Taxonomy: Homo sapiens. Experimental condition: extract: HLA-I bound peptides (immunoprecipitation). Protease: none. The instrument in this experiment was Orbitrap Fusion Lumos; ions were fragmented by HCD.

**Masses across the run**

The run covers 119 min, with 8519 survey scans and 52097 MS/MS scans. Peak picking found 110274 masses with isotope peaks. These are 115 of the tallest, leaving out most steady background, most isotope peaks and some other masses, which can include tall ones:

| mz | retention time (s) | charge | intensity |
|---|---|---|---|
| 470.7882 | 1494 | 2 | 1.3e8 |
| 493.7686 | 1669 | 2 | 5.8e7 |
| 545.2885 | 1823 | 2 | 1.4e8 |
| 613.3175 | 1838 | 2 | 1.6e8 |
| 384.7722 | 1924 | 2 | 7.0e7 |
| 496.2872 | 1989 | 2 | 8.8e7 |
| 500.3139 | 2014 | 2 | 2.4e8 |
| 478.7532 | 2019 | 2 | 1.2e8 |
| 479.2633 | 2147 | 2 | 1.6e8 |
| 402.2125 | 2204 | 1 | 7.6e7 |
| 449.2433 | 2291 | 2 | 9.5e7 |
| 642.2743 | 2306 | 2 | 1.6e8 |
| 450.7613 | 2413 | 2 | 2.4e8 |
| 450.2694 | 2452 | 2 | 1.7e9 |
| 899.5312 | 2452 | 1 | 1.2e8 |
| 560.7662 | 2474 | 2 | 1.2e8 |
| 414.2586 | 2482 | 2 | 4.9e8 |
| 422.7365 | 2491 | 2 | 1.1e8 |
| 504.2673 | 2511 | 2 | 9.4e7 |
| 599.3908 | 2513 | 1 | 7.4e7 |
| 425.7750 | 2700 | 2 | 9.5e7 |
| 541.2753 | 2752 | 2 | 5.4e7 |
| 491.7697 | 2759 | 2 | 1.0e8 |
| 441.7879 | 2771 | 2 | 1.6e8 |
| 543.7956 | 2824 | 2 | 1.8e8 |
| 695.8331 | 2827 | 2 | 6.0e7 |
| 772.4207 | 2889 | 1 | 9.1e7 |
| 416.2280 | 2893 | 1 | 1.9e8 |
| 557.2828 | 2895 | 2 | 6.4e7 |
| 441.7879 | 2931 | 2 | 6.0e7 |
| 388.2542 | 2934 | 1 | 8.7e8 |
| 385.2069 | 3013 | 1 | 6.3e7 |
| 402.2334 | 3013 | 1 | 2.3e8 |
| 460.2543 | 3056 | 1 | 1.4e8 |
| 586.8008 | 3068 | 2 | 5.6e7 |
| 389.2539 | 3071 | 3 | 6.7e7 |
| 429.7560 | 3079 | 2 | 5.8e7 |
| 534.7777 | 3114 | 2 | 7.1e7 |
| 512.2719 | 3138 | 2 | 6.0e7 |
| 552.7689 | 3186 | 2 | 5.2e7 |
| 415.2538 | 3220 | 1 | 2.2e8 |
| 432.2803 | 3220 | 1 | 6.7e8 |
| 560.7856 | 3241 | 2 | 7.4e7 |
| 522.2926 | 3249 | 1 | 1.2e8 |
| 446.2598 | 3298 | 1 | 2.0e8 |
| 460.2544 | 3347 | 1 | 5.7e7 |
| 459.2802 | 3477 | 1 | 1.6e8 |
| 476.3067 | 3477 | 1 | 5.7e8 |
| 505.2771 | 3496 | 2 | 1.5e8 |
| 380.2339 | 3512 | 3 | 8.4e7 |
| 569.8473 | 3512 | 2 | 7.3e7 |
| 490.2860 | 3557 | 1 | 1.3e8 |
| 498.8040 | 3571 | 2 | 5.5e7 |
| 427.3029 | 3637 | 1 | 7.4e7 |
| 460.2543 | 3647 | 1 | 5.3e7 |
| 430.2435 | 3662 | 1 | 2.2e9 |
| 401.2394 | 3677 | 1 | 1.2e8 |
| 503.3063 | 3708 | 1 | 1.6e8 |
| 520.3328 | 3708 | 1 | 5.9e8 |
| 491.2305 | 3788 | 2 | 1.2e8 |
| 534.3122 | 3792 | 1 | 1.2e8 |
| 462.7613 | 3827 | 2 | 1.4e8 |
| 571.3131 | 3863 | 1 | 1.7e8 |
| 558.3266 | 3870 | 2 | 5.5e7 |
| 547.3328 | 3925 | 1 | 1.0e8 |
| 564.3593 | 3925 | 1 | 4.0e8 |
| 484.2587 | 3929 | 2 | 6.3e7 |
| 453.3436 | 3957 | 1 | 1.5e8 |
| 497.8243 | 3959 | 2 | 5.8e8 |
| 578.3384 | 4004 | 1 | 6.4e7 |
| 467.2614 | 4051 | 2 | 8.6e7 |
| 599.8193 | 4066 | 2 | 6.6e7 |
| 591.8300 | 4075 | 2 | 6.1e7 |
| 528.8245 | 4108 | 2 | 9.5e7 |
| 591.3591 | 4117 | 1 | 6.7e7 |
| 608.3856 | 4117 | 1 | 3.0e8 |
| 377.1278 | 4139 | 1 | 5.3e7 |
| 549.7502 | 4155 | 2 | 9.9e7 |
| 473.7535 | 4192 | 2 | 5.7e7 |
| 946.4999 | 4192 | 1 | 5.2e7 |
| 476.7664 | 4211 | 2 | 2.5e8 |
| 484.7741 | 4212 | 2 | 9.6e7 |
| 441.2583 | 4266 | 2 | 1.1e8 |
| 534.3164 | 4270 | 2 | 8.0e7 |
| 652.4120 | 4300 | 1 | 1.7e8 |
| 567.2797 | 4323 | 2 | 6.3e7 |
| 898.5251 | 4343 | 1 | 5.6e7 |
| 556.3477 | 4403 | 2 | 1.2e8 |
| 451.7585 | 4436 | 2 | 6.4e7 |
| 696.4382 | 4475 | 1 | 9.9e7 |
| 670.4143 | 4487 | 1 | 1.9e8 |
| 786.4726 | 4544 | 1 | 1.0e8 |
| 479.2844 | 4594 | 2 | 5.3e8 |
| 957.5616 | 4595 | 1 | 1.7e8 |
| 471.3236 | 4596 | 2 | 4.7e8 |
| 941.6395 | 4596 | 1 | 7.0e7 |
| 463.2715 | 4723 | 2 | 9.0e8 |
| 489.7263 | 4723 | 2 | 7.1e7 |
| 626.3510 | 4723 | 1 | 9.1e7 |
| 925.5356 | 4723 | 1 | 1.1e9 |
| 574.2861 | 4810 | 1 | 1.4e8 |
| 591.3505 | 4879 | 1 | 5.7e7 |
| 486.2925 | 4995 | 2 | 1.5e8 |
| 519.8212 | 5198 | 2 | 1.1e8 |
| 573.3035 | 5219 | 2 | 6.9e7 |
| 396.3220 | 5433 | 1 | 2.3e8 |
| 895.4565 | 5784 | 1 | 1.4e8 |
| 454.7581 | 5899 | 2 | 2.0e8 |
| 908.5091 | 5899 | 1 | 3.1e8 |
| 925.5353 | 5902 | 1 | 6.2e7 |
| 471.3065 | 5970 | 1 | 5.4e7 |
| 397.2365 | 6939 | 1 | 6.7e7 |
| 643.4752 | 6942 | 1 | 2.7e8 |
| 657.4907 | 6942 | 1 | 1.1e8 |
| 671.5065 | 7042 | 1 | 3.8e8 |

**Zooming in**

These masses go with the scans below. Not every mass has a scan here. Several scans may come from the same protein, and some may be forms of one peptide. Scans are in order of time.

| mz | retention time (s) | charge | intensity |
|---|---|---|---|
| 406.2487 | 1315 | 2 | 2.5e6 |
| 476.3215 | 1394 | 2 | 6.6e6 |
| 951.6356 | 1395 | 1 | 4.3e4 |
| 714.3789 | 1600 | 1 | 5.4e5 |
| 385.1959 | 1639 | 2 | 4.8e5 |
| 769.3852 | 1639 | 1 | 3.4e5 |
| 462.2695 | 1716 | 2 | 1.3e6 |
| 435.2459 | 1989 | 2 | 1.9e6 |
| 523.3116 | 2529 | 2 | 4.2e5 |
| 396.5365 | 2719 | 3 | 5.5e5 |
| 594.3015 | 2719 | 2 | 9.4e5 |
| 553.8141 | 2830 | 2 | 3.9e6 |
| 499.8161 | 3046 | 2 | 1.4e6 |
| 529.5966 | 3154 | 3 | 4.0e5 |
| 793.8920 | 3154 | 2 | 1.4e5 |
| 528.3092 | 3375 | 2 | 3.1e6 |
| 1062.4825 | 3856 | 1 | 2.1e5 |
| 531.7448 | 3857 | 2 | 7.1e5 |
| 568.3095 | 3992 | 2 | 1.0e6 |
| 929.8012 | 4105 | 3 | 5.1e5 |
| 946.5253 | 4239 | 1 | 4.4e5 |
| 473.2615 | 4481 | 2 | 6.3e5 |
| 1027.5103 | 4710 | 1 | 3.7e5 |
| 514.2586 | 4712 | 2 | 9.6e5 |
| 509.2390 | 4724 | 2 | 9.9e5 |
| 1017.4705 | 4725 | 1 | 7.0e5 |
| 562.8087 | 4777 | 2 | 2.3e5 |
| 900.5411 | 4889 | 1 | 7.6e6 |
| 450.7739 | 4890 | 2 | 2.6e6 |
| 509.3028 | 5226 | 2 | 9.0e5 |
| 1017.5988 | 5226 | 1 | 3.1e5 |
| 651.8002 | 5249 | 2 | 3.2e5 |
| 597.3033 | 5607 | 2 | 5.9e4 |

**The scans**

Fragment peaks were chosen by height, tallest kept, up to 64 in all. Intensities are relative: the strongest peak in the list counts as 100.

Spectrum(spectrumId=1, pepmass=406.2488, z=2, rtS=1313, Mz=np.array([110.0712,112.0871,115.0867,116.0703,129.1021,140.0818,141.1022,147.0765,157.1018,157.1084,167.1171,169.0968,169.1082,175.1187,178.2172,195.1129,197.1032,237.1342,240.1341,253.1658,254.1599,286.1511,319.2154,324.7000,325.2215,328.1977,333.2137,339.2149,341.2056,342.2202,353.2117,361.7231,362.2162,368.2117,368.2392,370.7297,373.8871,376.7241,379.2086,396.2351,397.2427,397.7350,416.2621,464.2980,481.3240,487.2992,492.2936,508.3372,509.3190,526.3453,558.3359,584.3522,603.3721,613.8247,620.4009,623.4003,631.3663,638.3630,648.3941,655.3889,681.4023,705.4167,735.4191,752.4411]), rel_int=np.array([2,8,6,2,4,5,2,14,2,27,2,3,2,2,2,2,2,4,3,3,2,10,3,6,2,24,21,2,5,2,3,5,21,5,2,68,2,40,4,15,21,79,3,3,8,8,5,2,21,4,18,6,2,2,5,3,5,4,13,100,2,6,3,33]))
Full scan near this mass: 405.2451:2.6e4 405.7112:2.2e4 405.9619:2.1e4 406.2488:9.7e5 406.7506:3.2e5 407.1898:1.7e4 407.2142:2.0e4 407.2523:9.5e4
Assigned peaks: 147.0765 (y_2+ +GA) | 416.2621 (y_4+ +LR) | 487.2992 (y_5+ +A) | 558.3359 (y_6+ +A) | 655.3889 (y_7+ +P) | 328.1977 (y_7++) | 254.1599 (b_2+ +RP) | 396.2351 (b_4+ +AA) | 509.3190 (b_5+ +L) | 333.2137 (b_6++ +R) | 361.7231 (b_7++ +G) | 286.1511 (y_3-NH3+) | 638.3630 (y_7-NH3+) | 237.1342 (b_2-NH3+) | 379.2086 (b_4-NH3+) | 492.2936 (b_5-NH3+) | 648.3941 (b_6-NH3+) | 324.7000 (b_6-NH3++) | 705.4167 (b_7-NH3+) | 353.2117 (b_7-NH3++) | 368.2392 (a_4+) | 481.3240 (a_5+) | 397.2427 (parent-H2O++) | 397.7350 (parent-NH3++) | 141.1022 (int(PA-CO)) | 169.0968 (int(PA)) | 240.1341 (int(PAA)) | 112.0871 (imm R-NH3)
Best match: RPAALRGA
How sure: medium
Other possibilities: RPAAIRQ, very low
Source protein: Ribonuclease T2 (RNASET2, O00584), if the peptide is right

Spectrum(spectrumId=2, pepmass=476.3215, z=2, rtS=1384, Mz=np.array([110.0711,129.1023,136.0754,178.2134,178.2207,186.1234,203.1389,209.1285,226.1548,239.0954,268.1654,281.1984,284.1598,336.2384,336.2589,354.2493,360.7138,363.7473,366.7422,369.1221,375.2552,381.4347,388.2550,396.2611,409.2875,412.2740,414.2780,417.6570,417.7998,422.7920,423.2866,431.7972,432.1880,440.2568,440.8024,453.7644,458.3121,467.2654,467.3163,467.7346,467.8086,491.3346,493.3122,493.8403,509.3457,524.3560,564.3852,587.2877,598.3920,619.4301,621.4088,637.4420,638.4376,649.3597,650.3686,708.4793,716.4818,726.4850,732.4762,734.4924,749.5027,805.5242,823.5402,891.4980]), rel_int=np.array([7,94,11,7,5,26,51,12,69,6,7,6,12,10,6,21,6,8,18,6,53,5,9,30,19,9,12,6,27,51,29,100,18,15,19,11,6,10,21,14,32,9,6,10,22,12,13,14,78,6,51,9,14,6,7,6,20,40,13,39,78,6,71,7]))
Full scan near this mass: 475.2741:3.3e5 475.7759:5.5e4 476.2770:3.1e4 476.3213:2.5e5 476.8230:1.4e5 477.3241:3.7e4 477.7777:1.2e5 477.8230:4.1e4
Assigned peaks: 203.1389 (y_2+ +LA) | 388.2550 (y_4+ +GK) | 598.3920 (y_6+ +PI) | 726.4850 (y_7+ +K) | 363.7473 (y_7++) | 823.5402 (y_8+ +P) | 412.2740 (y_8++) | 226.1548 (b_2+ +KP) | 354.2493 (b_3+ +K) | 564.3852 (b_5+ +PI) | 621.4088 (b_6+ +G) | 749.5027 (b_7+ +K) | 375.2552 (b_7++) | 431.7972 (b_8++ +L) | 209.1285 (b_2-NH3+) | 336.2384 (b_3-H2O+) | 732.4762 (b_7-NH3+) | 366.7422 (b_7-NH3++) | 422.7920 (b_8-H2O++) | 423.2866 (b_8-NH3++) | 467.3163 (parent-H2O++) | 467.8086 (parent-NH3++) | 186.1234 (int(GK)) | 268.1654 (int(PIG)) | 396.2611 (int(KPIG)) | 493.3122 (int(PKPIG)) | 509.3457 (int(PIGKL))
Best match: KPKPIGKLA
How sure: high
Source protein: C-1-tetrahydrofolate synthase, cytoplasmic (MTHFD1, P11586)

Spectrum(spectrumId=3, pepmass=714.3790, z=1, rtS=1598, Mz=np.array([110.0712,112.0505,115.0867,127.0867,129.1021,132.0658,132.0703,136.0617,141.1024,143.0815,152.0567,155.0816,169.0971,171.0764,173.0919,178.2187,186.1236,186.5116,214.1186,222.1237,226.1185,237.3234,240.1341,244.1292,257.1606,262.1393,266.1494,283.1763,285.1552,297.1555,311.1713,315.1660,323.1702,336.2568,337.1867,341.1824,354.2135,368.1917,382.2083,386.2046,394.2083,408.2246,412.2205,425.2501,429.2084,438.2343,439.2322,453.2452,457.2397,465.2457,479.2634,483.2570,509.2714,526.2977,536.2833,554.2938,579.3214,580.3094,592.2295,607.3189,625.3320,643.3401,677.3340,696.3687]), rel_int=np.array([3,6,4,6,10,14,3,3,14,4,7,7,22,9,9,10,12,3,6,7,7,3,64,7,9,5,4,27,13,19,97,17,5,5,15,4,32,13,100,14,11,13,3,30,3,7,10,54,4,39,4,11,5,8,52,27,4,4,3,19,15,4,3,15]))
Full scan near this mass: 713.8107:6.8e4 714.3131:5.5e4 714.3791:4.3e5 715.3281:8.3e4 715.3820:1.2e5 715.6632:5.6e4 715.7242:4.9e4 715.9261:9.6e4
Assigned peaks: 262.1393 (y_3+ +TAA) | 643.3401 (y_8+) | 143.0815 (b_2+ +AA) | 240.1341 (b_3+ +P) | 311.1713 (b_4+ +A) | 382.2083 (b_5+ +A) | 453.2452 (b_6+ +A) | 554.2938 (b_7+ +T) | 625.3320 (b_8+ +A) | 244.1292 (y_3-H2O+) | 315.1660 (y_4-H2O+) | 386.2046 (y_5-H2O+) | 457.2397 (y_6-H2O+) | 536.2833 (b_7-H2O+) | 607.3189 (b_8-H2O+) | 115.0867 (a_2+) | 283.1763 (a_4+) | 354.2135 (a_5+) | 425.2501 (a_6+) | 526.2977 (a_7+) | 696.3687 (parent-H2O+) | 141.1024 (int(AP-CO)) | 155.0816 (int(AT-H2O)) | 169.0971 (int(AP)) | 173.0919 (int(AT)) | 214.1186 (int(AAA)) | 412.2205 (int(PAAAT)) | 483.2570 (int(PAAATA))
Best match: AAPAAATAA
How sure: low
Other possibilities: PAAATAAAA, very low; AAPAAAATA, very low
Source protein: STE20/SPS1-related proline-alanine-rich protein kinase (STK39, Q9UEW8), if the peptide is right

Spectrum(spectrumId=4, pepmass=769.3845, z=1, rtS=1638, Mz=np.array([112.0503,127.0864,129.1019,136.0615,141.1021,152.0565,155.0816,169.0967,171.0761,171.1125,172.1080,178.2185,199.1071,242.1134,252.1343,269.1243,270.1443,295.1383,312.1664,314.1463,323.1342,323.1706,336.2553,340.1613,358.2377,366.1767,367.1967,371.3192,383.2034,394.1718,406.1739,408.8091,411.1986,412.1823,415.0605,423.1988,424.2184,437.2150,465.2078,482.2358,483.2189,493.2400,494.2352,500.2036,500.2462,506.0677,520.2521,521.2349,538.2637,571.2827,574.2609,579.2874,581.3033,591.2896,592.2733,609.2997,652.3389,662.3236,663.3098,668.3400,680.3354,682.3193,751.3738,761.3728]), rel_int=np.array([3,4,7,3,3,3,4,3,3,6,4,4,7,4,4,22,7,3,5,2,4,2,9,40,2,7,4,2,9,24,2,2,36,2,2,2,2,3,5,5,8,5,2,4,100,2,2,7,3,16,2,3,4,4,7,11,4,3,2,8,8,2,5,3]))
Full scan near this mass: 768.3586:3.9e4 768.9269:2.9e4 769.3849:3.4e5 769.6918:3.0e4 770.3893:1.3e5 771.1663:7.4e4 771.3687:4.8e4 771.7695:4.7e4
Assigned peaks: 500.2462 (y_6+) | 571.2827 (y_7+ +A) | 668.3400 (y_8+ +P) | 199.1071 (b_2+ +TP) | 270.1443 (b_3+ +A) | 367.1967 (b_4+ +P) | 424.2184 (b_5+ +G) | 538.2637 (b_6+ +N) | 609.2997 (b_7+ +A) | 680.3354 (b_8+ +A) | 483.2189 (y_6-NH3+) | 520.2521 (b_6-H2O+) | 521.2349 (b_6-NH3+) | 591.2896 (b_7-H2O+) | 592.2733 (b_7-NH3+) | 662.3236 (b_8-H2O+) | 663.3098 (b_8-NH3+) | 171.1125 (a_2+) | 581.3033 (a_7+) | 652.3389 (a_8+) | 751.3738 (parent-H2O+) | 127.0864 (int(PG-CO)) | 141.1021 (int(PA-CO)) | 155.0816 (int(PG)) | 169.0967 (int(PA)) | 269.1243 (int(PGN)) | 314.1463 (int(GNAA)) | 323.1706 (int(PAPG)) | 340.1613 (int(APGN)) | 411.1986 (int(PGNAA)) | 437.2150 (int(PAPGN))
Best match: TPAPGNAAA
How sure: high
Source protein: BTB/POZ domain-containing protein 2 (BTBD2, Q9BX70)

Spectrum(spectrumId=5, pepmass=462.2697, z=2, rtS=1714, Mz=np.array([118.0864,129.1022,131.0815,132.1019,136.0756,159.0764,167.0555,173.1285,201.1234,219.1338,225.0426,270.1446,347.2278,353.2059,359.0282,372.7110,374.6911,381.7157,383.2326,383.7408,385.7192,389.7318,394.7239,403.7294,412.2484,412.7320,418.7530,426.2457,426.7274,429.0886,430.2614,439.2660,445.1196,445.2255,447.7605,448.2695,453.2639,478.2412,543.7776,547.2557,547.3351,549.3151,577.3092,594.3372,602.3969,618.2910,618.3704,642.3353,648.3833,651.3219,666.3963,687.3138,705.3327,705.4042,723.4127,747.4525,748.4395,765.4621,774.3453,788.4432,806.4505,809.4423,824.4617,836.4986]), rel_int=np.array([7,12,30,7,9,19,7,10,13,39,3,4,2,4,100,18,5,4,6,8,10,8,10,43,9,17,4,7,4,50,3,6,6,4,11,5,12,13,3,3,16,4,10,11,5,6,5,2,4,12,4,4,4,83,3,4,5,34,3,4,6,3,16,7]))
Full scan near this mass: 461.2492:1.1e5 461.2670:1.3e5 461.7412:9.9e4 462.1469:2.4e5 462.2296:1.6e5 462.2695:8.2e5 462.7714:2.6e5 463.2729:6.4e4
Assigned peaks: 118.0864 (y_1+ +V) | 219.1338 (y_2+ +T) | 347.2278 (y_3+ +K) | 602.3969 (y_5+ +RV) | 765.4621 (y_6+ +Y) | 383.2326 (y_6++) | 836.4986 (y_7+ +A) | 418.7530 (y_7++) | 159.0764 (b_2+ +SA) | 478.2412 (b_4+ +YR) | 577.3092 (b_5+ +V) | 705.4042 (b_6+ +K) | 353.2059 (b_6++) | 806.4505 (b_7+ +T) | 403.7294 (b_7++) | 201.1234 (y_2-H2O+) | 747.4525 (y_6-H2O+) | 748.4395 (y_6-NH3+) | 788.4432 (b_7-H2O+) | 394.7239 (b_7-H2O++) | 131.0815 (a_2+) | 549.3151 (a_5+) | 453.2639 (parent-H2O++) | 547.3351 (int(YRVK)) | 136.0756 (imm Y)
Best match: SAYRVKTV
How sure: high
Source protein: Zinc finger MYM-type protein 6 (ZMYM6, O95789)

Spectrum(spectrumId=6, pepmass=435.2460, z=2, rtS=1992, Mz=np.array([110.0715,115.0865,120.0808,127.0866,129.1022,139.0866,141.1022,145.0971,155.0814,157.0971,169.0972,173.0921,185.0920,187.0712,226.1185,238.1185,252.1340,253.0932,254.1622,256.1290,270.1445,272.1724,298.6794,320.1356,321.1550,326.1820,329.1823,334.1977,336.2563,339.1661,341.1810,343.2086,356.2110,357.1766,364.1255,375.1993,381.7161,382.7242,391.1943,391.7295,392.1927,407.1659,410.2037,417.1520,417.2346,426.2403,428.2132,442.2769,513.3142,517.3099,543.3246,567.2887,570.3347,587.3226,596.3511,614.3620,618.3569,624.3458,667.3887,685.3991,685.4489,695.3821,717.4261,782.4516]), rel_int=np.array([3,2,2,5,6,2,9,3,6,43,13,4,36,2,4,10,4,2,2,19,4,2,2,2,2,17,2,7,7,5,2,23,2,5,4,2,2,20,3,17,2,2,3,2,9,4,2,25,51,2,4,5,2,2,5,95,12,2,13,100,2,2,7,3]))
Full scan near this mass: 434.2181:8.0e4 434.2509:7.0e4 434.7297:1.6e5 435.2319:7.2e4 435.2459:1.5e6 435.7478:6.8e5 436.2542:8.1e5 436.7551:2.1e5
Assigned peaks: 343.2086 (y_3+ +PRA) | 442.2769 (y_4+ +V) | 513.3142 (y_5+ +A) | 614.3620 (y_6+ +T) | 685.3991 (y_7+ +A) | 782.4516 (y_8+ +P) | 391.7295 (y_8++) | 185.0920 (b_2+ +SP) | 256.1290 (b_3+ +A) | 357.1766 (b_4+ +T) | 428.2132 (b_5+ +A) | 326.1820 (y_3-NH3+) | 596.3511 (y_6-H2O+) | 298.6794 (y_6-H2O++) | 667.3887 (y_7-H2O+) | 334.1977 (y_7-H2O++) | 382.7242 (y_8-H2O++) | 238.1185 (b_3-H2O+) | 339.1661 (b_4-H2O+) | 410.2037 (b_5-H2O+) | 381.7161 (b_8-H2O++) | 157.0971 (a_2+) | 329.1823 (a_4+) | 426.2403 (parent-H2O++) | 141.1022 (int(PA-CO)) | 145.0971 (int(AT-CO)) | 155.0814 (int(AT-H2O)) | 169.0972 (int(PA)) | 173.0921 (int(AT)) | 252.1340 (int(PAT-H2O)) | 254.1622 (int(PR)) | 270.1445 (int(PAT)) | 341.1810 (int(PATA))
Best match: SPATAVPRA
How sure: high
Source protein: Alpha-2,8-sialyltransferase 8F (ST8SIA6, P61647)

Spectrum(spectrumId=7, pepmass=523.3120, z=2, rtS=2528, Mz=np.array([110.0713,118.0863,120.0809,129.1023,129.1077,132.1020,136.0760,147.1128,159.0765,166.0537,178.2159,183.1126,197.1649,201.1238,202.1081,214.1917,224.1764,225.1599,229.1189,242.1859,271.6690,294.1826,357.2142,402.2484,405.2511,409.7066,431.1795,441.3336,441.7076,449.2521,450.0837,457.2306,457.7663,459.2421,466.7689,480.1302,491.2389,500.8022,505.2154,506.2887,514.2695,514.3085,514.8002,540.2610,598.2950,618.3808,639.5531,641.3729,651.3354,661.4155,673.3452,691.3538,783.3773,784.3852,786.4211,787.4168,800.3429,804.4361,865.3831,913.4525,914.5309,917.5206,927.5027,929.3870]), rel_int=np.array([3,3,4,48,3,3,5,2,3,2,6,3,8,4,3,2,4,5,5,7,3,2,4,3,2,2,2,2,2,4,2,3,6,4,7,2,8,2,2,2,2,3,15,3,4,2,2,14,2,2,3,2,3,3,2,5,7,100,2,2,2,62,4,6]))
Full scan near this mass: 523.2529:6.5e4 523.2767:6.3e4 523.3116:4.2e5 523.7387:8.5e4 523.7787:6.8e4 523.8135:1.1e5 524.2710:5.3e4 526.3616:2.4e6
Assigned peaks: 132.1020 (y_1+ +L) | 357.2142 (y_3+ +PQ) | 641.3729 (y_6+ +GRA) | 804.4361 (y_7+ +Y) | 917.5206 (y_8+ +L) | 242.1859 (b_2+ +KL) | 405.2511 (b_3+ +Y) | 618.3808 (b_5+ +GR) | 914.5309 (b_8+ +APQ) | 457.7663 (b_8++) | 787.4168 (y_7-NH3+) | 224.1764 (b_2-H2O+) | 225.1599 (b_2-NH3+) | 449.2521 (b_8-NH3++) | 214.1917 (a_2+) | 514.3085 (parent-H2O++) | 514.8002 (parent-NH3++) | 136.0760 (imm Y)
Best match: KLYGRAPQL
How sure: high
Source protein: Protein AMBP (AMBP, P02760)

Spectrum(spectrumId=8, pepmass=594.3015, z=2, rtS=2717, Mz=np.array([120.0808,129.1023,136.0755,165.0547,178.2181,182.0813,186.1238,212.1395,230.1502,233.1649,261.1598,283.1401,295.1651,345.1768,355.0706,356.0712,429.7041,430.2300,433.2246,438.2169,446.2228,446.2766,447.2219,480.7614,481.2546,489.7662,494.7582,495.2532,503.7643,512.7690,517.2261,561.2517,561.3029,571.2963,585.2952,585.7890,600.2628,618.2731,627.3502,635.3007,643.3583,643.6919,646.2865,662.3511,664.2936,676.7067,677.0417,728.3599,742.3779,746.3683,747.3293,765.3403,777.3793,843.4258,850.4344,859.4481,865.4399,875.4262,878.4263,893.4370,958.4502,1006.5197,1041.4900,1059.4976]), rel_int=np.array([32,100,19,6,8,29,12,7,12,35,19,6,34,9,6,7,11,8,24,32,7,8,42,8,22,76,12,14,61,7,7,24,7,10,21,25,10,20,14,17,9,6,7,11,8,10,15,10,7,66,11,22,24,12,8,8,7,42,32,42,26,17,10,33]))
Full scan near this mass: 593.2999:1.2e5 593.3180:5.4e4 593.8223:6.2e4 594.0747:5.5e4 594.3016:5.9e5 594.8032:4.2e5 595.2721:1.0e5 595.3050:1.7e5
Assigned peaks: 182.0813 (y_1+ +Y) | 295.1651 (y_2+ +L) | 627.3502 (y_5+ +GKF) | 742.3779 (y_6+ +D) | 843.4258 (y_7+ +T) | 958.4502 (y_8+ +D) | 1059.4976 (y_9+ +T) | 230.1502 (b_2+ +KT) | 345.1768 (b_3+ +D) | 446.2228 (b_4+ +T) | 561.2517 (b_5+ +D) | 618.2731 (b_6+ +G) | 746.3683 (b_7+ +K) | 893.4370 (b_8+ +F) | 447.2219 (b_8++) | 1006.5197 (b_9+ +L) | 503.7643 (b_9++) | 1041.4900 (y_9-H2O+) | 212.1395 (b_2-H2O+) | 600.2628 (b_6-H2O+) | 728.3599 (b_7-H2O+) | 875.4262 (b_8-H2O+) | 438.2169 (b_8-H2O++) | 494.7582 (b_9-H2O++) | 495.2532 (b_9-NH3++) | 865.4399 (a_8+) | 585.2952 (parent-H2O++) | 585.7890 (parent-NH3++) | 186.1238 (int(GK)) | 233.1649 (int(FL-CO)) | 261.1598 (int(FL)) | 446.2766 (int(GKFL)) | 120.0808 (imm F) | 136.0755 (imm Y)
Best match: KTDTDGKFLY
How sure: high
Source protein: Protein AMBP (AMBP, P02760)

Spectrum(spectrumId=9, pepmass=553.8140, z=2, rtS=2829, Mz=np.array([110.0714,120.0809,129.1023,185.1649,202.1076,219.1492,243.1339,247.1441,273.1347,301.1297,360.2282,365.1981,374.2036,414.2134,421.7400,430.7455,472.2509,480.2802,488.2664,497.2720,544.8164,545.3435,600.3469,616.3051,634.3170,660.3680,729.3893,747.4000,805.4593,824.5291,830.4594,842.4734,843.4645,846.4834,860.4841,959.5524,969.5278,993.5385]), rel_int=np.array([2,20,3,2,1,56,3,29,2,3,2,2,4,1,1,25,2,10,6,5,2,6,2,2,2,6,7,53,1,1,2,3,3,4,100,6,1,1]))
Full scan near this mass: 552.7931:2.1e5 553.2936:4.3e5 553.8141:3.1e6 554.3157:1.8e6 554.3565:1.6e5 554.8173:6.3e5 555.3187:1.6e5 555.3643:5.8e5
Assigned peaks: 545.3435 (y_4+) | 660.3680 (y_5+ +D) | 747.4000 (y_6+ +S) | 374.2036 (y_6++) | 860.4841 (y_7+ +I) | 430.7455 (y_7++) | 959.5524 (y_8+ +V) | 480.2802 (y_8++) | 247.1441 (b_2+ +FV) | 360.2282 (b_3+ +I) | 846.4834 (b_7+) | 488.2664 (b_8++ +E) | 243.1339 (y_2-H2O+) | 729.3893 (y_6-H2O+) | 365.1981 (y_6-H2O++) | 842.4734 (y_7-H2O+) | 843.4645 (y_7-NH3+) | 421.7400 (y_7-H2O++) | 219.1492 (a_2+) | 472.2509 (int(ISDR)) | 120.0809 (imm F)
Best match: FVISDRKEL
How sure: high
Source protein: Coactosin-like protein (COTL1, Q14019)

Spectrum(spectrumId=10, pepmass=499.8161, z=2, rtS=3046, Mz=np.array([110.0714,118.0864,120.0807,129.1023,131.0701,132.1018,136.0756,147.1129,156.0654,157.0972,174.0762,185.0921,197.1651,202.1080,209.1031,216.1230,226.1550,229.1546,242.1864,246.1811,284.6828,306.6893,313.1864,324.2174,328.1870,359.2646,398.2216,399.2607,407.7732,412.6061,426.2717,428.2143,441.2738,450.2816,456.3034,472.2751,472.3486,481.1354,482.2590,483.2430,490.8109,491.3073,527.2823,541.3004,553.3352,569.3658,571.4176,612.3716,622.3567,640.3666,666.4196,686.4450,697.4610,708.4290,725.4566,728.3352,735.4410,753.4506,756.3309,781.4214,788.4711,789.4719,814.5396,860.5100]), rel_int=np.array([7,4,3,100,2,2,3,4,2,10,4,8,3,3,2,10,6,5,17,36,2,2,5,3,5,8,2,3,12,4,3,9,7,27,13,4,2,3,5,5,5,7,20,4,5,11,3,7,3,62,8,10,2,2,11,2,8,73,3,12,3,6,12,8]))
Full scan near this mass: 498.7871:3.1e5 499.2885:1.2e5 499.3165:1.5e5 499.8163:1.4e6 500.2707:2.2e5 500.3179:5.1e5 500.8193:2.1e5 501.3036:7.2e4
Assigned peaks: 118.0864 (y_1+ +V) | 246.1811 (y_2+ +K) | 359.2646 (y_3+ +L) | 472.3486 (y_4+ +I) | 571.4176 (y_5+ +V) | 686.4450 (y_6+ +D) | 814.5396 (y_7+ +K) | 407.7732 (y_7++) | 456.3034 (y_8++ +P) | 185.0921 (b_2+ +SP) | 313.1864 (b_3+ +K) | 428.2143 (b_4+ +D) | 527.2823 (b_5+ +V) | 640.3666 (b_6+ +I) | 753.4506 (b_7+ +L) | 441.2738 (b_8++ +K) | 229.1546 (y_2-NH3+) | 399.2607 (y_7-NH3++) | 622.3567 (b_6-H2O+) | 735.4410 (b_7-H2O+) | 157.0972 (a_2+) | 612.3716 (a_6+) | 725.4566 (a_7+) | 490.8109 (parent-H2O++) | 491.3073 (parent-NH3++) | 226.1550 (int(PK)) | 242.1864 (int(LK)) | 328.1870 (int(DVI)) | 553.3352 (int(PKDVI)) | 666.4196 (int(PKDVIL))
Best match: SPKDVILKV
How sure: high
Source protein: Aconitate hydratase, mitochondrial (ACO2, Q99798)

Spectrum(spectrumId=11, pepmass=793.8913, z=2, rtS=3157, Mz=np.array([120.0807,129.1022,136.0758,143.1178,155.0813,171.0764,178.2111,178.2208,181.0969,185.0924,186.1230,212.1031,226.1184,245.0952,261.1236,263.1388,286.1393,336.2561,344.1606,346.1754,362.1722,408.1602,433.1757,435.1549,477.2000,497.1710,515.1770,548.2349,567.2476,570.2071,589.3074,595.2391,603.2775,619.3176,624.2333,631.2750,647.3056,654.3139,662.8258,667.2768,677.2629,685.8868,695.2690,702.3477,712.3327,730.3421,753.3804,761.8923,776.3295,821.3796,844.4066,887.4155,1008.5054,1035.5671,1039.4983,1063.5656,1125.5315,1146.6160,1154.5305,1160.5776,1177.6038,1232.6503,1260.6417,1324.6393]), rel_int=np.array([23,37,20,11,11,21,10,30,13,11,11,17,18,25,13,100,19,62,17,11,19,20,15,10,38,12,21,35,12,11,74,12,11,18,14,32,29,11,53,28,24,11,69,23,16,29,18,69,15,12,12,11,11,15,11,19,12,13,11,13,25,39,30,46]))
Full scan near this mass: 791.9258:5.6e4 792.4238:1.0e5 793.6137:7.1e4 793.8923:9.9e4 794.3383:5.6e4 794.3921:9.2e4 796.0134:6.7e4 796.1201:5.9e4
Assigned peaks: 263.1388 (y_2+ +PF) | 286.1393 (b_3+ +GLD) | 567.2476 (b_6+ +SGH) | 1063.5656 (b_11+) | 1177.6038 (b_12+ +N) | 589.3074 (b_12++) | 1324.6393 (b_13+ +M(ox)) | 662.8258 (b_13++) | 346.1754 (y_3-CH4SO+) | 1160.5776 (b_12-NH3+) | 1260.6417 (b_13-CH4SO+) | 654.3139 (b_13-NH3++) | 702.3477 (b_14-H2O++) | 143.1178 (a_2+) | 1035.5671 (a_11+) | 761.8923 (parent-CH4SO++) | 120.0807 (imm F)
Best match: GLDSGHIRGAVNM(ox)PF
How sure: fairly high
Source protein: Thiosulfate sulfurtransferase (TST, Q16762)

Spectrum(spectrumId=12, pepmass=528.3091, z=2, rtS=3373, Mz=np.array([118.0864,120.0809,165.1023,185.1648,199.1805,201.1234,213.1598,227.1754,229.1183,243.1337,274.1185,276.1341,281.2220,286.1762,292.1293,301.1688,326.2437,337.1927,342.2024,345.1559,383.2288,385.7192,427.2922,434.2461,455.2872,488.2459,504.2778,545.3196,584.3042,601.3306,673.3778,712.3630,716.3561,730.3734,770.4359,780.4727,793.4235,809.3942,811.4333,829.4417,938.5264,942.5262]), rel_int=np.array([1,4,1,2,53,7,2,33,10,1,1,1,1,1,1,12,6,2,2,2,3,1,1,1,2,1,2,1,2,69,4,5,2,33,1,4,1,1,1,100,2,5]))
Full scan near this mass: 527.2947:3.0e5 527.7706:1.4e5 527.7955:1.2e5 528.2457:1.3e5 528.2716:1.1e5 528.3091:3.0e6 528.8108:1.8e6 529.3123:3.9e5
Assigned peaks: 504.2778 (y_4+) | 601.3306 (y_5+ +P) | 301.1688 (y_5++) | 730.3734 (y_6+ +E) | 829.4417 (y_7+ +V) | 942.5262 (y_8+ +I) | 227.1754 (b_2+ +LI) | 326.2437 (b_3+ +V) | 455.2872 (b_4+ +E) | 243.1337 (y_2-H2O+) | 584.3042 (y_5-NH3+) | 712.3630 (y_6-H2O+) | 811.4333 (y_7-H2O+) | 199.1805 (a_2+) | 427.2922 (a_4+) | 185.1648 (int(IV-CO)) | 201.1234 (int(VE-CO)) | 213.1598 (int(IV)) | 229.1183 (int(VE)) | 342.2024 (int(IVE))
Best match: LIVEPSREL
How sure: high
Source protein: ATP-dependent RNA helicase DDX1 (DDX1, Q92499)

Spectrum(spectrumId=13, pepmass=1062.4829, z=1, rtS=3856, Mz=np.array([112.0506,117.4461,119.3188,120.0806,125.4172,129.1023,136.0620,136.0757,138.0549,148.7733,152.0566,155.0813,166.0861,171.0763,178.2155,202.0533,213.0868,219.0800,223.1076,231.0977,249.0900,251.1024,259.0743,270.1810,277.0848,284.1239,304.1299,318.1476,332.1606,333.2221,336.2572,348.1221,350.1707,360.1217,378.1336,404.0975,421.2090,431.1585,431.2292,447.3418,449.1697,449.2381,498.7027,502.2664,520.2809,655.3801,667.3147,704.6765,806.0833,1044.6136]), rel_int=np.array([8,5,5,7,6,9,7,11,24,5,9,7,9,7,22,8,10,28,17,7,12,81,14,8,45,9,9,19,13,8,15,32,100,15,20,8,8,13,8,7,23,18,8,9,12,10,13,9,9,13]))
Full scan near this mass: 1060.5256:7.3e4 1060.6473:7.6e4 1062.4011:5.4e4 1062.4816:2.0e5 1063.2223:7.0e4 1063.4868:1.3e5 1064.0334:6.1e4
Assigned peaks: 166.0861 (y_1+ +F) | 251.1024 (b_2+ +SY) | 350.1707 (b_3+ +V) | 449.2381 (b_4+ +V) | 520.2809 (b_5+ +A) | 667.3147 (b_6+ +M(ox)) | 431.2292 (b_4-H2O+) | 502.2664 (b_5-H2O+) | 223.1076 (a_2+) | 270.1810 (int(VVA)) | 318.1476 (int(VAM(ox))) | 348.1221 (int(AM(ox)E)) | 360.1217 (int(M(ox)ET-H2O)) | 378.1336 (int(M(ox)ET)) | 449.1697 (int(AM(ox)ET)) | 120.0806 (imm F) | 136.0757 (imm Y)
Best match: SYVVAM(ox)ETF
How sure: high
Source protein: DNA damage-binding protein 1 (DDB1, Q16531)

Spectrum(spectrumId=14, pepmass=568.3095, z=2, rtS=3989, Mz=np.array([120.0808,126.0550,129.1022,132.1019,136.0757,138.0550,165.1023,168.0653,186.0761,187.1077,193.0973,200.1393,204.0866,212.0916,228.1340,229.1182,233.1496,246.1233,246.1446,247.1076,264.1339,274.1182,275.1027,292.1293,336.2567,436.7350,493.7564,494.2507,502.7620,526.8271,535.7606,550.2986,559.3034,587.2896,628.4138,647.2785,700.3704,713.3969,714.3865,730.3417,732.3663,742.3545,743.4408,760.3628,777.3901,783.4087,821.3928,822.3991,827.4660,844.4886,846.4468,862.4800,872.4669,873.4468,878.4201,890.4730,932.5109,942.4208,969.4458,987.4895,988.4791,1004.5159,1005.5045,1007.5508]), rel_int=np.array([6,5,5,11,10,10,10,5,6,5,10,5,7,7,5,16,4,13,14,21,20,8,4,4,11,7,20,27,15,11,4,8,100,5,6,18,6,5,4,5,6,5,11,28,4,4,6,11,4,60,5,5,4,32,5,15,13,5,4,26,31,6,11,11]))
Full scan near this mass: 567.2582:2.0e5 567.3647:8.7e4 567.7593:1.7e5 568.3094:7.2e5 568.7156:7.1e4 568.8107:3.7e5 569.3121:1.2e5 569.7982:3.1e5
Assigned peaks: 132.1019 (y_1+ +I) | 246.1446 (y_2+ +N) | 628.4138 (y_5+ +RLL) | 743.4408 (y_6+ +D) | 844.4886 (y_7+ +T) | 1007.5508 (y_8+ +Y) | 292.1293 (b_2+ +QY) | 777.3901 (b_6+) | 890.4730 (b_7+ +L) | 1004.5159 (b_8+ +N) | 502.7620 (b_8++) | 228.1340 (y_2-H2O+) | 229.1182 (y_2-NH3+) | 827.4660 (y_7-NH3+) | 274.1182 (b_2-H2O+) | 275.1027 (b_2-NH3+) | 647.2785 (b_5-NH3+) | 760.3628 (b_6-NH3+) | 872.4669 (b_7-H2O+) | 873.4468 (b_7-NH3+) | 436.7350 (b_7-H2O++) | 987.4895 (b_8-NH3+) | 493.7564 (b_8-H2O++) | 494.2507 (b_8-NH3++) | 264.1339 (a_2+) | 862.4800 (a_7+) | 559.3034 (parent-H2O++) | 136.0757 (imm Y)
Best match: QYTDRLLNI
How sure: high
Source protein: Carboxypeptidase N subunit 2 (CPN2, P22792)

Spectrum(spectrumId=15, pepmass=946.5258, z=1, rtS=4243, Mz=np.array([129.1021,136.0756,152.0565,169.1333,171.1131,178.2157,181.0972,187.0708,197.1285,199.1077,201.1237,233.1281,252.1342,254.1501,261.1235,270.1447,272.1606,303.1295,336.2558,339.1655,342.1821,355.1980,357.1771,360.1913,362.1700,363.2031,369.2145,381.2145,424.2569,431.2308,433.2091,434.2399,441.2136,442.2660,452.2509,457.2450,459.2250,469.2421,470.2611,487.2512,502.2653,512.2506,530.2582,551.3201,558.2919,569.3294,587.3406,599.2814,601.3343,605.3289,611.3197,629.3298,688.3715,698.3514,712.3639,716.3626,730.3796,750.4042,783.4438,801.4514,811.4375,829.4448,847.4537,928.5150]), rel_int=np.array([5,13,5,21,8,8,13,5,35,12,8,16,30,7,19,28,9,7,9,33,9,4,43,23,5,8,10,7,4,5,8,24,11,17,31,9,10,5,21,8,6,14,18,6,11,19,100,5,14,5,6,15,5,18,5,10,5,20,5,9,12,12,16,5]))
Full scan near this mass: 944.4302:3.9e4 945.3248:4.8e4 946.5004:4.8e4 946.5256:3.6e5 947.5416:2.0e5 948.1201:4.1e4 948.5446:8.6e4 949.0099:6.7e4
Assigned peaks: 587.3406 (y_6+) | 750.4042 (y_7+ +Y) | 847.4537 (y_8+ +P) | 197.1285 (b_2+ +VP) | 360.1913 (b_3+ +Y) | 457.2450 (b_4+ +P) | 558.2919 (b_5+ +T) | 629.3298 (b_6+ +A) | 716.3626 (b_7+ +S) | 829.4448 (b_8+ +L) | 569.3294 (y_6-H2O+) | 611.3197 (b_6-H2O+) | 698.3514 (b_7-H2O+) | 811.4375 (b_8-H2O+) | 169.1333 (a_2+) | 601.3343 (a_6+) | 688.3715 (a_7+) | 801.4514 (a_8+) | 928.5150 (parent-H2O+) | 252.1342 (int(PTA-H2O)) | 254.1501 (int(ASL-H2O)) | 270.1447 (int(PTA)) | 272.1606 (int(ASL)) | 357.1771 (int(PTAS)) | 362.1700 (int(YPT)) | 433.2091 (int(YPTA)) | 459.2250 (int(PYPT)) | 470.2611 (int(PTASL)) | 530.2582 (int(PYPTA)) | 136.0756 (imm Y)
Best match: VPYPTASLV
How sure: high
Source protein: Pericentriolar material 1 protein (PCM1, Q15154)

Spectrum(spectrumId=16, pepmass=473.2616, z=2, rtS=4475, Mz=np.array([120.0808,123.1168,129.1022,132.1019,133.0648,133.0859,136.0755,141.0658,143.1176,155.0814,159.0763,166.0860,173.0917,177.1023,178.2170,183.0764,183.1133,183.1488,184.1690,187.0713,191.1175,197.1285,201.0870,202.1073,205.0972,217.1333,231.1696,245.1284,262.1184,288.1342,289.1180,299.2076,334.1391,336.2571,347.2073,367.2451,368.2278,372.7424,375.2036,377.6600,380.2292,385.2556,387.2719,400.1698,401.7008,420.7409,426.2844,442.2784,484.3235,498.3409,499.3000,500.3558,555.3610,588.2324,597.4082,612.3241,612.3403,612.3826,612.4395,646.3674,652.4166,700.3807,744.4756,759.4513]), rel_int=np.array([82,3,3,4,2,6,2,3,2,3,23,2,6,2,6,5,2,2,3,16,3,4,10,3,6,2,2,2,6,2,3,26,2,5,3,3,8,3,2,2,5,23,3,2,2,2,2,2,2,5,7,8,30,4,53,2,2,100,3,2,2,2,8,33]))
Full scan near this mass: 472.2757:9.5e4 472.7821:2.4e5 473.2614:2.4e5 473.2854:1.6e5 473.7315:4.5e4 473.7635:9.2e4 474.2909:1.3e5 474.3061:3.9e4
Assigned peaks: 132.1019 (y_1+ +L) | 385.2556 (y_3+ +PR) | 498.3409 (y_4+ +L) | 555.3610 (y_5+ +G) | 612.3826 (y_6+ +G) | 759.4513 (y_7+ +F) | 380.2292 (y_7++) | 187.0713 (b_2+ +DA) | 334.1391 (b_3+ +F) | 367.2451 (y_3-H2O+) | 368.2278 (y_3-NH3+) | 159.0763 (a_2+) | 177.1023 (int(FG-CO)) | 205.0972 (int(FG)) | 262.1184 (int(FGG)) | 375.2036 (int(FGGL)) | 120.0808 (imm F)
Best match: DAFGGLPRL
How sure: high
Source protein: Carboxypeptidase N subunit 2 (CPN2, P22792)
Another precursor seems to contribute: EAFPLRVI, charge 2, m/z 472.78; its peaks: 201.0870 (b_2+) | 231.1696 (y_2+) | 387.2719 (y_3+) | 500.3558 (y_4+) | 597.4082 (y_5+) | 744.4756 (y_6+)

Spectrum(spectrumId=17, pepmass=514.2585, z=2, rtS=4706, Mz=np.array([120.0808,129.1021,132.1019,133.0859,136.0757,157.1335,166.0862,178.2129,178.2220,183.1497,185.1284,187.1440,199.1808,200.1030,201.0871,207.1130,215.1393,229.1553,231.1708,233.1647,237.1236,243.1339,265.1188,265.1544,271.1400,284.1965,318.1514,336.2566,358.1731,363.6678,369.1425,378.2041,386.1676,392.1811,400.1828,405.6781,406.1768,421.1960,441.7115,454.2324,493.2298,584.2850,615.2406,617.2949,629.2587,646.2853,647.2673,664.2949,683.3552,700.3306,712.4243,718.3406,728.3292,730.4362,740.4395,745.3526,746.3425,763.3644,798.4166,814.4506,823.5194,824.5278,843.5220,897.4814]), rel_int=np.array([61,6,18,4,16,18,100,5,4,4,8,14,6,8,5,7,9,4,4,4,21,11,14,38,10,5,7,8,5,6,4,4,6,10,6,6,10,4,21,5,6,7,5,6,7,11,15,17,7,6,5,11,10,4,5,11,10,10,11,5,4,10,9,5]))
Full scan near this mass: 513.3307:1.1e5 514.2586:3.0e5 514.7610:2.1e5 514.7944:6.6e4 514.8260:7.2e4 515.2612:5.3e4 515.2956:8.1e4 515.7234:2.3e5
Assigned peaks: 166.0862 (y_1+ +F) | 265.1544 (y_2+ +V) | 265.1188 (b_2+ +TY) | 378.2041 (b_3+ +L) | 493.2298 (b_4+ +D) | 664.2949 (b_6+ +NG) | 763.3644 (b_7+ +V) | 646.2853 (b_6-H2O+) | 647.2673 (b_6-NH3+) | 745.3526 (b_7-H2O+) | 746.3425 (b_7-NH3+) | 237.1236 (a_2+) | 271.1400 (int(NGV)) | 386.1676 (int(DNGV)) | 392.1811 (int(YLD)) | 400.1828 (int(LDNG)) | 120.0808 (imm F) | 136.0757 (imm Y)
Best match: TYLDNGVVF
How sure: high
Source protein: DNA damage-binding protein 1 (DDB1, Q16531)

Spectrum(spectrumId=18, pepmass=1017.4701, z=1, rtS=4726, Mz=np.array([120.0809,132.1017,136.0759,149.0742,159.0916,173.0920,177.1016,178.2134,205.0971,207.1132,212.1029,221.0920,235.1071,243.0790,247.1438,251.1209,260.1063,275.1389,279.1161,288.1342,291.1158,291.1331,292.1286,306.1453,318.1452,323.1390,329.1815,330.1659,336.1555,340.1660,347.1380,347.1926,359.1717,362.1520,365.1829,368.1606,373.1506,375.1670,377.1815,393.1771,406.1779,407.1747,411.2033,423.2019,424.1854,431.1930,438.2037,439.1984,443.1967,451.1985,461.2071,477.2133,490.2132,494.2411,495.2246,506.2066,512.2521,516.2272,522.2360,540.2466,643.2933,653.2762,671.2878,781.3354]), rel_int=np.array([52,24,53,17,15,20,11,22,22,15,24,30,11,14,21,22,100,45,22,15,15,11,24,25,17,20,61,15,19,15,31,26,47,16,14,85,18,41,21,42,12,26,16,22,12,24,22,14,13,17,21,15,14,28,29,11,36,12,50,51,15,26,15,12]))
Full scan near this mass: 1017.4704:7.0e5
Assigned peaks: 132.1017 (y_1+ +I) | 347.1926 (y_3+ +QS) | 173.0920 (b_2+ +TA) | 336.1555 (b_3+ +Y) | 393.1771 (b_4+ +G) | 540.2466 (b_5+ +F) | 671.2878 (b_6+ +M) | 329.1815 (y_3-H2O+) | 461.2071 (y_4-NH3+) | 375.1670 (b_4-H2O+) | 522.2360 (b_5-H2O+) | 653.2762 (b_6-H2O+) | 781.3354 (b_7-H2O+) | 365.1829 (a_4+) | 512.2521 (a_5+) | 643.2933 (a_6+) | 292.1286 (int(AYG)) | 347.1380 (int(MQS)) | 368.1606 (int(YGF)) | 407.1747 (int(FMQ)) | 439.1984 (int(AYGF)) | 120.0809 (imm F) | 136.0759 (imm Y)
Best match: TAYGFMQSI
How sure: high
Source protein: Lysosomal dipeptide transporter MFSD1 (MFSD1, Q9H3U5)

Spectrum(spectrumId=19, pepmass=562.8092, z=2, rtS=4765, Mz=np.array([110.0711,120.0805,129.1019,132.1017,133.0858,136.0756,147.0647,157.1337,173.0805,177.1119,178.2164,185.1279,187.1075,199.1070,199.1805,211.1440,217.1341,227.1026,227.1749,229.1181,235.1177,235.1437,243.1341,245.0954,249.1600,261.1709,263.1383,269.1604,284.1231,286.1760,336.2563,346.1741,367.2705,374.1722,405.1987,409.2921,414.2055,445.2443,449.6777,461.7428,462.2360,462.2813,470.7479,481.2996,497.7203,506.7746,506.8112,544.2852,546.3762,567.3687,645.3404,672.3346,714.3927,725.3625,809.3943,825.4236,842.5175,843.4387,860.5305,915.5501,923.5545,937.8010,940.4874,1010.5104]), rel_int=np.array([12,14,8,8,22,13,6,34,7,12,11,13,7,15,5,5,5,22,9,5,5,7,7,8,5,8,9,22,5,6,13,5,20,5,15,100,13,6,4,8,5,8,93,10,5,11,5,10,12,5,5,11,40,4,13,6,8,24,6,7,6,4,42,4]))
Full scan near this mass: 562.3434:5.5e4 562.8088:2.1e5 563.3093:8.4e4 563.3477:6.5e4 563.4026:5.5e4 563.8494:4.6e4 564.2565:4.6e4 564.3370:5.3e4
Assigned peaks: 132.1017 (y_1+ +L) | 269.1604 (y_2+ +H) | 544.2852 (y_4+ +FQ) | 714.3927 (y_6+ +GL) | 843.4387 (y_7+ +E) | 940.4874 (y_8+ +P) | 470.7479 (y_8++) | 185.1279 (b_2+ +AL) | 825.4236 (y_7-H2O+) | 461.7428 (y_8-H2O++) | 462.2360 (y_8-NH3++) | 157.1337 (a_2+) | 284.1231 (int(PEG)) | 672.3346 (int(PEGLFQ)) | 110.0711 (imm H) | 120.0805 (imm F)
Best match: ALPEGLFQHL
How sure: high
Source protein: Carboxypeptidase N subunit 2 (CPN2, P22792)

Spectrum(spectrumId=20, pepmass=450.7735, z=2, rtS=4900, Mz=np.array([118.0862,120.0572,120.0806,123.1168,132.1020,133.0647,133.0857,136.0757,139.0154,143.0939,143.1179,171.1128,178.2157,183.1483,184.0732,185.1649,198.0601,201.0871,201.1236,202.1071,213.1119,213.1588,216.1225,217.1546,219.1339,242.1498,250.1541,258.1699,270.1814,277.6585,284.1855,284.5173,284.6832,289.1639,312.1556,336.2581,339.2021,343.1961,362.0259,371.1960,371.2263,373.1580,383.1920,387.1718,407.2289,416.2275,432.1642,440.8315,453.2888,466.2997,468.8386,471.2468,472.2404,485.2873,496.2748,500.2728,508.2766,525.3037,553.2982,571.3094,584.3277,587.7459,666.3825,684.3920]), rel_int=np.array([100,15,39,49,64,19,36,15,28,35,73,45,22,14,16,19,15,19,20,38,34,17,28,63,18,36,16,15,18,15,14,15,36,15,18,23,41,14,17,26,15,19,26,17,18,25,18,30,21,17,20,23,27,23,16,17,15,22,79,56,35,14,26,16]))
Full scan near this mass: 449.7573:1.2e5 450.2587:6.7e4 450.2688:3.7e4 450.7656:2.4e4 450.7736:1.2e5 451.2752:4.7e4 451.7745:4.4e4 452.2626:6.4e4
Assigned peaks: 118.0862 (y_1+ +V) | 217.1546 (y_2+ +V) | 171.1128 (b_2+ +GL) | 242.1498 (b_3+ +A) | 371.1960 (b_4+ +E) | 472.2404 (b_5+ +T) | 571.3094 (b_6+ +V) | 684.3920 (b_7+ +L) | 553.2982 (b_6-H2O+) | 666.3825 (b_7-H2O+) | 143.1179 (a_2+) | 343.1961 (a_4+)
Best match: GLAETVLVV
How sure: high
Source protein: Amine oxidase [copper-containing] 3 (AOC3, Q16853)

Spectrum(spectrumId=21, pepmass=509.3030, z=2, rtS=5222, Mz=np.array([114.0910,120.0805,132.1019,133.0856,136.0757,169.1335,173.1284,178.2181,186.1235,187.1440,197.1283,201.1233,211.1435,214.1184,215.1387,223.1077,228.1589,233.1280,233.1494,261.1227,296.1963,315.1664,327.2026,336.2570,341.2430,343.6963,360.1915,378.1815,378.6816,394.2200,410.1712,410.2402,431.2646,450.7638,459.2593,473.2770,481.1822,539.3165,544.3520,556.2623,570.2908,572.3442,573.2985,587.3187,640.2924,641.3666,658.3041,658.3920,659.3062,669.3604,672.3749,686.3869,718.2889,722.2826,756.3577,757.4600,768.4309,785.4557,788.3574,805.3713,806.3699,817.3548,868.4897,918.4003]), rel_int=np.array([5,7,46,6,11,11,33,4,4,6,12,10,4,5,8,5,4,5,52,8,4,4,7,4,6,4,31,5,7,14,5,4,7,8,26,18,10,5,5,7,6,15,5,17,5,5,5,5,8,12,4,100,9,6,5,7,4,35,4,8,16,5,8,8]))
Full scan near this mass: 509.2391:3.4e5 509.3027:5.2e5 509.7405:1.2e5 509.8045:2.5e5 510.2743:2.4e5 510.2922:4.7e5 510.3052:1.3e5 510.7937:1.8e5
Assigned peaks: 132.1019 (y_1+ +L) | 233.1494 (y_2+ +T) | 197.1283 (b_2+ +VP) | 360.1915 (b_3+ +Y) | 459.2593 (b_4+ +V) | 572.3442 (b_5+ +I) | 686.3869 (b_6+ +N) | 785.4557 (b_7+ +V) | 114.0910 (y_1-H2O+) | 215.1387 (y_2-H2O+) | 669.3604 (b_6-NH3+) | 768.4309 (b_7-NH3+) | 868.4897 (b_8-H2O+) | 169.1335 (a_2+) | 431.2646 (a_4+) | 544.3520 (a_5+) | 658.3920 (a_6+) | 757.4600 (a_7+) | 173.1284 (int(VT-CO)) | 186.1235 (int(NV-CO)) | 201.1233 (int(VT)) | 214.1184 (int(NV)) | 233.1280 (int(PY-CO)) | 261.1227 (int(PY)) | 315.1664 (int(NVT)) | 327.2026 (int(VIN)) | 473.2770 (int(PYVI)) | 587.3187 (int(PYVIN)) | 136.0757 (imm Y)
Best match: VPYVINVTL
How sure: high
Source protein: ATP-dependent RNA helicase DDX1 (DDX1, Q92499)

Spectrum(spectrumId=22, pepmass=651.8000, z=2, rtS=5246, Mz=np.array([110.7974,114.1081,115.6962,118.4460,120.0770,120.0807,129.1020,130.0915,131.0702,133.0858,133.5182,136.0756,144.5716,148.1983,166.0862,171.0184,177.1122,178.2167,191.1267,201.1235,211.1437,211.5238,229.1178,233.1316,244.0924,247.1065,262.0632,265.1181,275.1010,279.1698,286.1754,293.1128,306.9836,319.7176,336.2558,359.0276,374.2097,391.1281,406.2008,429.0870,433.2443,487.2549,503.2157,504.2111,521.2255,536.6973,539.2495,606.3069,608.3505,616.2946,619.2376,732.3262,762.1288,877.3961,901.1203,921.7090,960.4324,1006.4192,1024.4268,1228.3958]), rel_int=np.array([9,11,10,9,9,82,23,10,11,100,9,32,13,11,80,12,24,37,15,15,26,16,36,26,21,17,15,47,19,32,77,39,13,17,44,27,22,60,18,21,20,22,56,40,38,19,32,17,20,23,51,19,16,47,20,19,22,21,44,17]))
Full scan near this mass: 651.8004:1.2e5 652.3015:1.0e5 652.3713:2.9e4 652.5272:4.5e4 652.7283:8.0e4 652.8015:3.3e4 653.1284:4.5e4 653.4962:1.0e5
Assigned peaks: 166.0862 (y_1+ +F) | 279.1698 (y_2+ +I) | 293.1128 (b_2+ +EY) | 406.2008 (b_3+ +L) | 521.2255 (b_4+ +D) | 877.3961 (b_7+ +IDQ) | 1024.4268 (b_8+ +M(ox)) | 275.1010 (b_2-H2O+) | 503.2157 (b_4-H2O+) | 616.2946 (b_5-H2O+) | 960.4324 (b_8-CH4SO+) | 1006.4192 (b_8-H2O+) | 265.1181 (a_2+) | 391.1281 (int(DQM(ox))) | 504.2111 (int(IDQM(ox))) | 120.0807 (imm F) | 136.0756 (imm Y)
Best match: EYLDIDQM(ox)IF
How sure: high
Source protein: Amine oxidase [copper-containing] 3 (AOC3, Q16853)

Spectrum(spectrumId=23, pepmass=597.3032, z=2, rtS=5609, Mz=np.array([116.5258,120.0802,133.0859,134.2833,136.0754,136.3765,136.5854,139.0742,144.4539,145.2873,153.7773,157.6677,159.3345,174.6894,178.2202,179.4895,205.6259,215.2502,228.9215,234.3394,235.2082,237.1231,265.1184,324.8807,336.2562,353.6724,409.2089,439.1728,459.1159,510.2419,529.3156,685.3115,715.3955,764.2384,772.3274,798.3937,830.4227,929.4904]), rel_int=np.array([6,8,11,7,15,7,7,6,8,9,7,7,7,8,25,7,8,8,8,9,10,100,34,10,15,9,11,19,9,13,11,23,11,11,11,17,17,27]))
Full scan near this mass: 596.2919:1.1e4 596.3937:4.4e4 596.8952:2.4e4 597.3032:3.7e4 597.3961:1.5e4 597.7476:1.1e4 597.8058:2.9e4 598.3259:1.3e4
Assigned peaks: 529.3156 (y_4+) | 715.3955 (y_5+ +W) | 830.4227 (y_6+ +D) | 929.4904 (y_7+ +V) | 265.1184 (b_2+ +TY) | 237.1231 (a_2+) | 439.1728 (int(DWH)) | 120.0802 (imm F) | 136.0754 (imm Y)
Best match: TYVDWHFLL
How sure: high
Source protein: Amine oxidase [copper-containing] 3 (AOC3, Q16853)

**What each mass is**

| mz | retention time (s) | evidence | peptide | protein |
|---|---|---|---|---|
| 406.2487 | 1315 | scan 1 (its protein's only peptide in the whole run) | RPAALRGA (uncertain) | RNASET2, if the peptide is right (rests on one peptide) |
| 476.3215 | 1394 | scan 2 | KPKPIGKLA | MTHFD1 |
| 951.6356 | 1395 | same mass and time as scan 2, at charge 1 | KPKPIGKLA | MTHFD1 |
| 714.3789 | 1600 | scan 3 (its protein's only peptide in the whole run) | AAPAAATAA (uncertain) | STK39, if the peptide is right (rests on one peptide) |
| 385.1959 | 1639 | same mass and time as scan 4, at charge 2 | TPAPGNAAA | BTBD2 |
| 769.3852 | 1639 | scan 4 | TPAPGNAAA | BTBD2 |
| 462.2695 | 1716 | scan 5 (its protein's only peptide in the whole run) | SAYRVKTV | ZMYM6 (rests on one peptide) |
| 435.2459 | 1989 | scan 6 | SPATAVPRA | ST8SIA6 |
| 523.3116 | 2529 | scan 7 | KLYGRAPQL | AMBP |
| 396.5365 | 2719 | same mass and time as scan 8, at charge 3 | KTDTDGKFLY | AMBP |
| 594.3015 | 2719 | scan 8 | KTDTDGKFLY | AMBP |
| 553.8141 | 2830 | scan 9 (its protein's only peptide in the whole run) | FVISDRKEL | COTL1 (rests on one peptide) |
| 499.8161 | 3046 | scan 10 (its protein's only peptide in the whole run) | SPKDVILKV | ACO2 (rests on one peptide) |
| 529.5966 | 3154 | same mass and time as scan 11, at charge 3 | GLDSGHIRGAVNM(ox)PF | TST |
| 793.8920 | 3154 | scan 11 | GLDSGHIRGAVNM(ox)PF | TST |
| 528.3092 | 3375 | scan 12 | LIVEPSREL | DDX1 |
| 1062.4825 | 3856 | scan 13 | SYVVAM(ox)ETF | DDB1 |
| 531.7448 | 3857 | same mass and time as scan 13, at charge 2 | SYVVAM(ox)ETF | DDB1 |
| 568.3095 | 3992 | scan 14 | QYTDRLLNI | CPN2 |
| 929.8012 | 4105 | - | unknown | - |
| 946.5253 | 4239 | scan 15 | VPYPTASLV | PCM1 |
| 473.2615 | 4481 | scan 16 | DAFGGLPRL | CPN2 |
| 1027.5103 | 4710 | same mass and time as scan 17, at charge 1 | TYLDNGVVF | DDB1 |
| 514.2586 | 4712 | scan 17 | TYLDNGVVF | DDB1 |
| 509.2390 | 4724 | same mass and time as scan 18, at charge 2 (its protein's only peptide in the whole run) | TAYGFMQSI | MFSD1 (rests on one peptide) |
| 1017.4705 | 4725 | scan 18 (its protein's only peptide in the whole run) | TAYGFMQSI | MFSD1 (rests on one peptide) |
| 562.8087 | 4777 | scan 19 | ALPEGLFQHL | CPN2 |
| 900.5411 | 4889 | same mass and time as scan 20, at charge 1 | GLAETVLVV | AOC3 |
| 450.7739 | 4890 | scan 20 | GLAETVLVV | AOC3 |
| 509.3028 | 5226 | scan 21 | VPYVINVTL | DDX1 |
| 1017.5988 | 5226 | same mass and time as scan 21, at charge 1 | VPYVINVTL | DDX1 |
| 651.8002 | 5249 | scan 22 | EYLDIDQM(ox)IF | AOC3 |
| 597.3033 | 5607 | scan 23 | TYVDWHFLL | AOC3 |

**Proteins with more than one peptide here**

- Scans 7 and 8: 2 peptides of Protein AMBP (AMBP, P02760). These scans cover residues 100-109 and 149-157 of its 352 residues.
- Scans 12 and 21: 2 peptides of ATP-dependent RNA helicase DDX1 (DDX1, Q92499). These scans cover residues 290-298 and 584-592 of its 740 residues.
- Scans 13 and 17: 2 peptides of DNA damage-binding protein 1 (DDB1, Q16531). These scans cover residues 315-323 and 345-353 of its 1140 residues.
- Scans 14, 16 and 19: 3 peptides of Carboxypeptidase N subunit 2 (CPN2, P22792). These scans cover residues 91-99, 135-144 and 412-420 of its 545 residues.
- Scans 20, 22 and 23: 3 peptides of Amine oxidase [copper-containing] 3 (AOC3, Q16853). These scans cover residues 175-184, 409-417 and 454-462 of its 763 residues.